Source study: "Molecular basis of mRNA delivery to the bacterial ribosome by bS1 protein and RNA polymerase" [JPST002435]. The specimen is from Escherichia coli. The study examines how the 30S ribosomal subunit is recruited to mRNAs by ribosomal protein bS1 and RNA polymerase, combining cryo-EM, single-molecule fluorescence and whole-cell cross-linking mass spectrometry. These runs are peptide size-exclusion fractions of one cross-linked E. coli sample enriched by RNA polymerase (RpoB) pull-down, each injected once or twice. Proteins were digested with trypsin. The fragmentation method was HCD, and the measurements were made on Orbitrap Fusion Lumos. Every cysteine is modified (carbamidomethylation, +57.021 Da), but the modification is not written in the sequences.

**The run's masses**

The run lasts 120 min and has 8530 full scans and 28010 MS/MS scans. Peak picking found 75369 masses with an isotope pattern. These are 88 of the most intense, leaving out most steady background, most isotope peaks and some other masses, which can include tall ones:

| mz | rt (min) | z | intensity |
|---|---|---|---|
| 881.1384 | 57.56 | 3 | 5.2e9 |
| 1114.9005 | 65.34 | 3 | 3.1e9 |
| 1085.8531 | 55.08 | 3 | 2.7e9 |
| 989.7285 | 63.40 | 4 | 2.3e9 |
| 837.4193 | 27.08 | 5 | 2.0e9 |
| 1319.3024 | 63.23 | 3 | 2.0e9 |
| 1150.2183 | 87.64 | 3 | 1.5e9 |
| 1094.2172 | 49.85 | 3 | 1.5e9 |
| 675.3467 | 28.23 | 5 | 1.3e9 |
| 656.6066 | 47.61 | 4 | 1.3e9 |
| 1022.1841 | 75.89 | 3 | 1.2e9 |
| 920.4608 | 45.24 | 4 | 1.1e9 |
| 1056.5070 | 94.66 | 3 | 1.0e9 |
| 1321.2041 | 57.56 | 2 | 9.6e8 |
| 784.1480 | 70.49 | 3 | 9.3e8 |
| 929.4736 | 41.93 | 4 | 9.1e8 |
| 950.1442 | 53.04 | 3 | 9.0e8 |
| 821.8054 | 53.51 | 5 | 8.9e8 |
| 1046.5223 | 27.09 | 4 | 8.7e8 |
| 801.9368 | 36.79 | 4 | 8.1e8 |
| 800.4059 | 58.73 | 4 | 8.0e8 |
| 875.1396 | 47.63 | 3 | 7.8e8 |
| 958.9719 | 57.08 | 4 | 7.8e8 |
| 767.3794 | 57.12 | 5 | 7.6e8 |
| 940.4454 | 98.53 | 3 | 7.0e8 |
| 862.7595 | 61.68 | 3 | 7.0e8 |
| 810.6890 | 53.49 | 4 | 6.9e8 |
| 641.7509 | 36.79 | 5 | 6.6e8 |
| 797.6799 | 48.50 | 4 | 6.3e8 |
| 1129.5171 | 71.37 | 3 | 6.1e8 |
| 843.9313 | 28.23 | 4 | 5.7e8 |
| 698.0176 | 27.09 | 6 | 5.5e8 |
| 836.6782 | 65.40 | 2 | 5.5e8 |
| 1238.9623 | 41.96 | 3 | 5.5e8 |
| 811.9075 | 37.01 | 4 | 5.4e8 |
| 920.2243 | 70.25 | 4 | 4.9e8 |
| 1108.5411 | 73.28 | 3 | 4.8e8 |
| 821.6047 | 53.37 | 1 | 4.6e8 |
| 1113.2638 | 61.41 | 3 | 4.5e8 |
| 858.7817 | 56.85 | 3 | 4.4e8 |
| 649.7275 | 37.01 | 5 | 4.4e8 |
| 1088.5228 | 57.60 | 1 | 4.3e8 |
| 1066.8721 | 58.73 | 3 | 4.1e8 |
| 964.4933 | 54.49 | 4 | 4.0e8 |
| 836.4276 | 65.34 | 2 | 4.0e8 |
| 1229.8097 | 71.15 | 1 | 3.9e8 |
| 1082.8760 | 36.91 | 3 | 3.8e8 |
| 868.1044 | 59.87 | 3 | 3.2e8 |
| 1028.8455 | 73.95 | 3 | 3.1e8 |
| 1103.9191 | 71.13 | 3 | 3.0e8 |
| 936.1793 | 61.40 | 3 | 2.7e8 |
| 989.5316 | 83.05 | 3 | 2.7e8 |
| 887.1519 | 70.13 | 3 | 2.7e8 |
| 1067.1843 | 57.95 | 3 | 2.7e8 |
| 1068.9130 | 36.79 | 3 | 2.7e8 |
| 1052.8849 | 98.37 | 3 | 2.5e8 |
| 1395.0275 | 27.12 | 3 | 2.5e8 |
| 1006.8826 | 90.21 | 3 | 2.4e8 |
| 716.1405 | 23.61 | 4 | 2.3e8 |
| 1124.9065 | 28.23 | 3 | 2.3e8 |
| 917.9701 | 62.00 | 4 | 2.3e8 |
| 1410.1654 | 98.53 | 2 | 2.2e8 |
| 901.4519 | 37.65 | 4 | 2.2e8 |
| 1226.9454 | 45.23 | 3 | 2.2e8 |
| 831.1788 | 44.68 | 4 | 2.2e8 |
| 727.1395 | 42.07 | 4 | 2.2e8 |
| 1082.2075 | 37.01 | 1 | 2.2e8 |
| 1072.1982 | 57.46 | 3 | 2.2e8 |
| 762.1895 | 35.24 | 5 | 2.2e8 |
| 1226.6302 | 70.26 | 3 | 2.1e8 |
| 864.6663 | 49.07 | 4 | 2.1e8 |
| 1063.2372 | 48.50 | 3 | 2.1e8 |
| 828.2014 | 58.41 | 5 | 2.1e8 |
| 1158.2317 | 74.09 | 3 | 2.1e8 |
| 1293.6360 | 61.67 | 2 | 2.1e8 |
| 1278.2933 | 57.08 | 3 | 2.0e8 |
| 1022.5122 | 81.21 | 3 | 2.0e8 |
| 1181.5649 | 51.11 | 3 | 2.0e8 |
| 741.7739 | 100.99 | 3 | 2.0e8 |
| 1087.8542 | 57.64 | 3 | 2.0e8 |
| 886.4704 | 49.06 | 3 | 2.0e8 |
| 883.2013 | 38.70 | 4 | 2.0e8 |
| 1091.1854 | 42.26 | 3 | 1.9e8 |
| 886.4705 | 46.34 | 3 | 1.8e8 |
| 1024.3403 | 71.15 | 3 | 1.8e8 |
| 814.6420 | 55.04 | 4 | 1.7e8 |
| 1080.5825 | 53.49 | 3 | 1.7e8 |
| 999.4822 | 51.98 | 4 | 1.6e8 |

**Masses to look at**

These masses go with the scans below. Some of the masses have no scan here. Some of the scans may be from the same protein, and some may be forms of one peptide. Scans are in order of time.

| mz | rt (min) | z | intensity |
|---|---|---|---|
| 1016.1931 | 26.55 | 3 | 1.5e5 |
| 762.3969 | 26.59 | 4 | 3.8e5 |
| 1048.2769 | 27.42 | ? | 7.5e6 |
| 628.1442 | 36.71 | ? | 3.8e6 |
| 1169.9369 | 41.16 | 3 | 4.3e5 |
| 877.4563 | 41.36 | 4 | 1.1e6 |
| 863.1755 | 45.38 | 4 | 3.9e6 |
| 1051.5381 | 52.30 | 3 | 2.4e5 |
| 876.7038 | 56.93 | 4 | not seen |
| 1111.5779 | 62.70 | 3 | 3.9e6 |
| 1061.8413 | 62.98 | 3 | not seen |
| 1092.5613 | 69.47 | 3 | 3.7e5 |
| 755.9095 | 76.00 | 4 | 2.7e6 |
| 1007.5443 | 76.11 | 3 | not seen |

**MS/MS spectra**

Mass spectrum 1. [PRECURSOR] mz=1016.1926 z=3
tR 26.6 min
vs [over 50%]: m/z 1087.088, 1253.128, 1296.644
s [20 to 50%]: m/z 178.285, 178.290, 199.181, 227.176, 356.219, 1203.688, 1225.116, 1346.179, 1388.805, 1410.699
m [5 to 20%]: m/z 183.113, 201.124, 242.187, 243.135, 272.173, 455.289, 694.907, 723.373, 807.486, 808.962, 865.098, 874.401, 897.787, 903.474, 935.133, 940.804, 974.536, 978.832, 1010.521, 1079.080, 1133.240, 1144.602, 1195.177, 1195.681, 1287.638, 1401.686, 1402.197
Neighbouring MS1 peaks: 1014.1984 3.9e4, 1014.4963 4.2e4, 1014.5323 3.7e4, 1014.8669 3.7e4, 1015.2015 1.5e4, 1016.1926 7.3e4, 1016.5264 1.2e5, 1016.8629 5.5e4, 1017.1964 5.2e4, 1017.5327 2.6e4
Hits:
- ILEVSGCDPQTTELDGKPLADHLLAPTR | fairly confident
Explained peaks: a2 at 199.181, b2 at 227.176, internal LE at 243.135, b3 at 356.219, b4 at 455.289, y13++ at 694.907, y7 at 807.486, y15++ at 808.962, b8 at 874.401, y25+++ at 897.787, y26+++ at 940.804, y18++ at 974.536, p-NH3+++ at 1010.521, y20++ at 1087.088, y21++ at 1144.602, y11 at 1203.688, y23++ at 1253.128, y24-H2O++ at 1287.638, y24++ at 1296.644, y25++ at 1346.179, y13 at 1388.805, y26-H2O++ at 1401.686, y26-NH3++ at 1402.197, y26++ at 1410.699

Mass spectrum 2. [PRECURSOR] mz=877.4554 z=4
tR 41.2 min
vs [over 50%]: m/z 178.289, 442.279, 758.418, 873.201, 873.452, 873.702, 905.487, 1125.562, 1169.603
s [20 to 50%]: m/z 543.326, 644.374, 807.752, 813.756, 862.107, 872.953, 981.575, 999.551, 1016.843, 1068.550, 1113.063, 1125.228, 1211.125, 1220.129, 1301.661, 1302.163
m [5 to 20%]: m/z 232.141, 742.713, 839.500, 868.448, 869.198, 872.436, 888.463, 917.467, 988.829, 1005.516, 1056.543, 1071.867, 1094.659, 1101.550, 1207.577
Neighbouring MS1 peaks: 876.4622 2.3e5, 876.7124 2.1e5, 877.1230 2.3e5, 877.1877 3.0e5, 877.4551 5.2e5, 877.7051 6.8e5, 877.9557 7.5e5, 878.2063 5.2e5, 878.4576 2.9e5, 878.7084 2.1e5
Hits:
- KQLVAEGIAAIQCGAFHNTTGGLTYFNTTPLGR | fairly confident
Explained peaks: y2 at 232.141, y4 at 442.279, y5 at 543.326, y6 at 644.374, y7 at 758.418, b24+++ at 813.756, b8 at 839.500, p-H2O++++ at 872.953, p-NH3++++ at 873.201, p-NH3++++ isotope at 873.452, p-NH3++++ 2nd isotope at 873.702, y8-NH3 at 888.463, y8 at 905.487, b10 at 981.575, b28+++ at 988.829, b19++ at 1005.516, y9 at 1068.550, b11 at 1094.659, b22++ at 1113.063, y10 at 1169.603, b24-H2O++ at 1211.125, b24++ at 1220.129, b25++ at 1301.661, b25++ isotope at 1302.163

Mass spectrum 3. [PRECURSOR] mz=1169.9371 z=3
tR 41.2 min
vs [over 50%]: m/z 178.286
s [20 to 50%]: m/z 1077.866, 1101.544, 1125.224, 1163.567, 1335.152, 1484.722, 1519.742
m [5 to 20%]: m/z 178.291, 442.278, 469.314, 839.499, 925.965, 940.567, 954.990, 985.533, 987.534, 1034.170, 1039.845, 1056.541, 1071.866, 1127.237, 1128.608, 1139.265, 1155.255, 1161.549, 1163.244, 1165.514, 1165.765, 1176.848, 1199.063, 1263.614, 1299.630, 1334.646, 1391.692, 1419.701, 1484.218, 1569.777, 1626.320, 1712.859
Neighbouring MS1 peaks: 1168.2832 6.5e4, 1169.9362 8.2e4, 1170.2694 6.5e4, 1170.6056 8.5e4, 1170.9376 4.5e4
Hits:
- KQLVAEGIAAIQCGAFHNTTGGLTYFNTTPLGR with an M+1 precursor | doubtful
- KQLVAEGIAAIQCGAFHN(+0.98)TTGGLTYFNTTPLGR | doubtful
- KQLVAEGIAAIQCGAFHNTTGGLTYFN(+0.98)TTPLGR | doubtful
- KQLVAEGIAAIQ(+0.98)CGAFHNTTGGLTYFNTTPLGR | doubtful
Explained peaks (top candidate): y4 at 442.278, b4 at 469.314, b8 at 839.499, b18++ at 954.990, y23++ at 1263.614, y25++ at 1334.646, y25++ isotope at 1335.152, y27++ at 1419.701, y28++ at 1484.218, y28++ isotope at 1484.722, y29++ at 1519.742, y16 at 1712.859

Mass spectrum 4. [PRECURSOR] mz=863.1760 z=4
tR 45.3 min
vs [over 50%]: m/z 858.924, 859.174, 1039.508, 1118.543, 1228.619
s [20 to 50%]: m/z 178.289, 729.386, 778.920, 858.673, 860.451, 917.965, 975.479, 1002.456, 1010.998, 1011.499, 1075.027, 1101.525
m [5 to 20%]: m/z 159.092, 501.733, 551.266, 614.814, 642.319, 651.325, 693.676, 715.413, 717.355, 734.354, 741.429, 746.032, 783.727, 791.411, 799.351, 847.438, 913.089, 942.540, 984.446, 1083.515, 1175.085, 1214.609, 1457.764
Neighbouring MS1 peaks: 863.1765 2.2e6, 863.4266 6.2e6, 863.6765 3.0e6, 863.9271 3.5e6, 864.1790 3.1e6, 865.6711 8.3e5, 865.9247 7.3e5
Hits:
- ESWQDKVEVLSAGADDYVTKPFHIEEVMAR | fairly confident
Explained peaks: Imm-W at 159.092, b8++ at 501.733, b9++ at 551.266, y10++ at 614.814, b11-H2O++ at 642.319, b11++ at 651.325, y12++ at 729.386, y6 at 734.354, y20+++ at 746.032, y13++ at 778.920, y21+++ at 783.727, y7 at 847.438, p-H2O++++ at 858.673, p-NH3++++ at 858.924, p-NH3++++ isotope at 859.174, y14++ at 860.451, y15++ at 917.965, y16++ at 975.479, b8-H2O at 984.446, b8 at 1002.456, y17++ at 1010.998, y17++ isotope at 1011.499, y18++ at 1039.508, y19++ at 1075.027, b9-H2O at 1083.515, b9 at 1101.525, y20++ at 1118.543, y21++ at 1175.085, b10 at 1214.609, y10 at 1228.619, y12 at 1457.764

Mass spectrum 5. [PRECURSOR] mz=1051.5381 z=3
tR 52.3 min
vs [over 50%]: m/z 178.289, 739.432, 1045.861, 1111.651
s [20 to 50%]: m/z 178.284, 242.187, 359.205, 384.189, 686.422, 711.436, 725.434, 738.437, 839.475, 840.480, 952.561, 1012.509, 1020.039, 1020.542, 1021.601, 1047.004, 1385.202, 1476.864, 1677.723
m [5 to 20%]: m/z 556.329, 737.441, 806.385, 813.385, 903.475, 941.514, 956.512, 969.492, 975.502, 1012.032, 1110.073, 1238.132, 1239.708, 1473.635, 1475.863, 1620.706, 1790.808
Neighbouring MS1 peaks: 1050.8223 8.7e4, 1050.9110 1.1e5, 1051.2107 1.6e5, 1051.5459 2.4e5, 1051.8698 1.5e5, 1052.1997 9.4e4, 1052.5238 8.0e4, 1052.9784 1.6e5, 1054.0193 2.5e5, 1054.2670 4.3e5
Hits:
- RPLLCVPGKPMLLGFSDSSYQQFFHEV | fairly confident
Explained peaks: y3 at 384.189, a6 at 711.436, b13++ at 738.437, b6 at 739.432, y6 at 806.385, b15++ at 840.480, b17++ at 941.514, b9 at 1021.601, p-NH3+++ at 1045.861, b20++ at 1110.073, b22++ at 1238.132, b24++ at 1385.202, y12 at 1473.635, b13 at 1475.863, b13 isotope at 1476.864, y13 at 1620.706, y14 at 1677.723, y15 at 1790.808

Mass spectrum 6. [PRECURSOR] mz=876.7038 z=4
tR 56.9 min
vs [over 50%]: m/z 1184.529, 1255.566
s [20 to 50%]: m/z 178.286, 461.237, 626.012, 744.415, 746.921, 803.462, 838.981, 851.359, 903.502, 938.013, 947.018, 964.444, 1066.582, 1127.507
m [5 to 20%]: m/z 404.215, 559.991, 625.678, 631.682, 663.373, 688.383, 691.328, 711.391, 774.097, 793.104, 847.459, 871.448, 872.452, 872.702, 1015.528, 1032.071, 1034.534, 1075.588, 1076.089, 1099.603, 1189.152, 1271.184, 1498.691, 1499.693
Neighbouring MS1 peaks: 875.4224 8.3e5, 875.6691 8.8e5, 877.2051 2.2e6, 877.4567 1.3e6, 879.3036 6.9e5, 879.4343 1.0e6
Hits:
- TKQPFGLLHGGASVVLAESIGSVAGYLCTEGEQK | fairly confident
Explained peaks: y3 at 404.215, y4 at 461.237, b19+++ at 631.682, b21+++ at 688.383, y6 at 691.328, b15++ at 746.921, b24+++ at 774.097, b25+++ at 793.104, b16++ at 803.462, b17++ at 838.981, b26+++ at 847.459, y7 at 851.359, p-NH3++++ at 872.452, p-NH3++++ isotope at 872.702, b18++ at 903.502, b19-H2O++ at 938.013, b19++ at 947.018, y8 at 964.444, b21++ at 1032.071, b22-H2O++ at 1066.582, b22++ at 1075.588, b22++ isotope at 1076.089, y9 at 1127.507, y10 at 1184.529, b25++ at 1189.152, y11 at 1255.566, y14 at 1498.691, y14 isotope at 1499.693

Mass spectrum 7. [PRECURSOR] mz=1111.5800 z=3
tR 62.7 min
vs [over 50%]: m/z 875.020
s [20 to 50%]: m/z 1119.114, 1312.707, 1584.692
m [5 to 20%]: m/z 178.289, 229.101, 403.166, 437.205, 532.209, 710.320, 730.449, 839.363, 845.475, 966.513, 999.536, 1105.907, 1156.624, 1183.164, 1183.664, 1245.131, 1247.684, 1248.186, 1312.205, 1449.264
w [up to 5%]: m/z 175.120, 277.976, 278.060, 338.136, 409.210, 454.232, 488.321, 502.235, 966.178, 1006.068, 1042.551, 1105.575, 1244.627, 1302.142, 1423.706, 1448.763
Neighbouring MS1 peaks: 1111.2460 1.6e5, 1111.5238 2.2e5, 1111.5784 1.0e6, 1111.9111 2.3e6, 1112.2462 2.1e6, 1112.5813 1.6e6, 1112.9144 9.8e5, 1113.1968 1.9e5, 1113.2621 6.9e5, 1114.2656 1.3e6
Hits: not identified

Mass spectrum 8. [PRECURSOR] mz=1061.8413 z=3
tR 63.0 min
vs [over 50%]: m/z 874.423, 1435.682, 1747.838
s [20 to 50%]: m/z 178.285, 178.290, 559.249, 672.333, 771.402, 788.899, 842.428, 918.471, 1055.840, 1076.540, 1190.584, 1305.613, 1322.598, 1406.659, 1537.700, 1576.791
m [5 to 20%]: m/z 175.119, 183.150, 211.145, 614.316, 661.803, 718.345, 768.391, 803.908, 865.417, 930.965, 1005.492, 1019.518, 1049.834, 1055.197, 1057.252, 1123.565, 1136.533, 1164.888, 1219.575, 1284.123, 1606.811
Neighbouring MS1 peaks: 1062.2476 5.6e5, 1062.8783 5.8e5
Hits:
- FEEHLQHEAEERLQTM(+15.99)VSHFTIDPSR with an M+1 precursor | doubtful
Explained peaks: y1 at 175.119, p-NH3+++ at 1055.840, y11 at 1305.613, y12 at 1406.659

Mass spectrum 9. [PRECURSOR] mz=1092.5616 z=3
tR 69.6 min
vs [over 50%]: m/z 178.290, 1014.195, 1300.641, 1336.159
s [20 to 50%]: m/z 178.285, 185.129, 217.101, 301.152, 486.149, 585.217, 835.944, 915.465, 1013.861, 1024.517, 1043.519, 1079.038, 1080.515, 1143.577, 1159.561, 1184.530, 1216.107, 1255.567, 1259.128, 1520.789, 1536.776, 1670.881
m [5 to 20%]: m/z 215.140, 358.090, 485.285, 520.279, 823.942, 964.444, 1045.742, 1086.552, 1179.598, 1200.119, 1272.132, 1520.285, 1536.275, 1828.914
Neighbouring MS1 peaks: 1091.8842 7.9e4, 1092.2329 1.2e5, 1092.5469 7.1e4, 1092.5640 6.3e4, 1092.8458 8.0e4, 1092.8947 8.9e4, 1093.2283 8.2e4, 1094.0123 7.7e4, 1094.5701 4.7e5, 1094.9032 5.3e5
Hits:
- QPFGLLHGGASVVLAESIGSVAGYLCTEGEQK with an M+1 precursor | tentative
Explained peaks: b17-NH3++ at 823.942, y8 at 964.444, p-NH3+++ at 1086.552, y10 at 1184.530, y11 at 1255.567

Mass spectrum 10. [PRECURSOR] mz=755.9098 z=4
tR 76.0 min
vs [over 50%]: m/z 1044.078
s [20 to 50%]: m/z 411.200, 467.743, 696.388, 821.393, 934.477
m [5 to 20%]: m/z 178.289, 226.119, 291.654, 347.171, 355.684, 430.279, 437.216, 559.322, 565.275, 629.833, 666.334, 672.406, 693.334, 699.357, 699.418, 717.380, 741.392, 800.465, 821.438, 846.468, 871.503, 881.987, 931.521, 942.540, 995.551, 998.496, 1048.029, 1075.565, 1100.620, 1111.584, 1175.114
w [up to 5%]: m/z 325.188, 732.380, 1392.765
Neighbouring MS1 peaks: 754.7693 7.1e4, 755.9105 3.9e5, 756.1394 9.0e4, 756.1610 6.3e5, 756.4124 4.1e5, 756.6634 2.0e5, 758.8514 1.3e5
Hits:
- HAVEQQQLPQVAWLAEHLAAQLEAIAR | confident
Explained peaks: internal PQ at 226.119, internal PQV at 325.188, b6++ at 347.171, b7++ at 411.200, y4 at 430.279, b4 at 437.216, b8++ at 467.743, y5 at 559.322, b5 at 565.275, b11++ at 629.833, y6 at 672.406, b6 at 693.334, y19+++ at 696.388, b19+++ at 717.380, y7 at 800.465, b7 at 821.393, b22+++ at 821.438, y15++ at 846.468, y8 at 871.503, y16++ at 881.987, y17++ at 931.521, b8 at 934.477, y9 at 942.540, y18++ at 995.551, y19++ at 1044.078, b19++ at 1075.565, y20++ at 1100.620, b21++ at 1175.114, y13 at 1392.765

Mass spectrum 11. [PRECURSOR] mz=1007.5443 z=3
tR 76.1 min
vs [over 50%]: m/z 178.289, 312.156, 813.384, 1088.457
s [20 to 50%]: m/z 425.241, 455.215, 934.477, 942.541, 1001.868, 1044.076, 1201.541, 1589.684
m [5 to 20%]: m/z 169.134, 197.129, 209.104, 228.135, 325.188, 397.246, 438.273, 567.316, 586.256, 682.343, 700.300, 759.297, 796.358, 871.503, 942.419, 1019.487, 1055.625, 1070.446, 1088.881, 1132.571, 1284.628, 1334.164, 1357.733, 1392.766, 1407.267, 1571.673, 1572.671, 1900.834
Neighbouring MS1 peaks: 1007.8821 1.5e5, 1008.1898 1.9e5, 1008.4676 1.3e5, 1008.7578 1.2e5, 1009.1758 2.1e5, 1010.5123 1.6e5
The same neutral mass as scan 10, at another charge and at about the same time. The peaks in common include scan 10's b8, y8, y9, y13 and y19++.
Hits:
- HAVEQQQLPQVAWLAEHLAAQLEAIAR | tentative
Explained peaks: b2 at 209.104, y8 at 871.503, b8 at 934.477, y9 at 942.541, p-NH3+++ at 1001.868, y19++ at 1044.076, y10 at 1055.625, y13 at 1392.766

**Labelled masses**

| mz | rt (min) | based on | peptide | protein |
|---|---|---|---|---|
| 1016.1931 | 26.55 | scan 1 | ILEVSGCDPQTTELDGKPLADHLLAPTR | purM |
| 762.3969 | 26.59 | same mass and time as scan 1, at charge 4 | ILEVSGCDPQTTELDGKPLADHLLAPTR | purM |
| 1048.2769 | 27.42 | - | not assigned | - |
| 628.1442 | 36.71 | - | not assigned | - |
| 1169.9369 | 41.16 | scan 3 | KQLVAEGIAAIQCGAFHNTTGGLTYFNTTPLGR with an M+1 precursor (only a guess) | argG, if the peptide is right |
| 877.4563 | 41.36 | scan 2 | KQLVAEGIAAIQCGAFHNTTGGLTYFNTTPLGR | argG |
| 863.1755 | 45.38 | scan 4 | ESWQDKVEVLSAGADDYVTKPFHIEEVMAR | phoP |
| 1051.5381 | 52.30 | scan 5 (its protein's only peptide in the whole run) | RPLLCVPGKPMLLGFSDSSYQQFFHEV | yffB (rests on one peptide) |
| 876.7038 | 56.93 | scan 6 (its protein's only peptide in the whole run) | TKQPFGLLHGGASVVLAESIGSVAGYLCTEGEQK | menI (rests on one peptide) |
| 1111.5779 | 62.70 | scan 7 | not assigned | - |
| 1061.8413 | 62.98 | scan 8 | FEEHLQHEAEERLQTM(+15.99)VSHFTIDPSR with an M+1 precursor (only a guess) | uspG, if the peptide is right |
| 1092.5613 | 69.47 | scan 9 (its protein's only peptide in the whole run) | QPFGLLHGGASVVLAESIGSVAGYLCTEGEQK with an M+1 precursor (uncertain) | menI, if the peptide is right (rests on one peptide) |
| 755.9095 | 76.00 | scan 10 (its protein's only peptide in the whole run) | HAVEQQQLPQVAWLAEHLAAQLEAIAR | priC (rests on one peptide) |
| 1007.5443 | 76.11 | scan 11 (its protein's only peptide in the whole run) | HAVEQQQLPQVAWLAEHLAAQLEAIAR (uncertain) | priC, if the peptide is right (rests on one peptide) |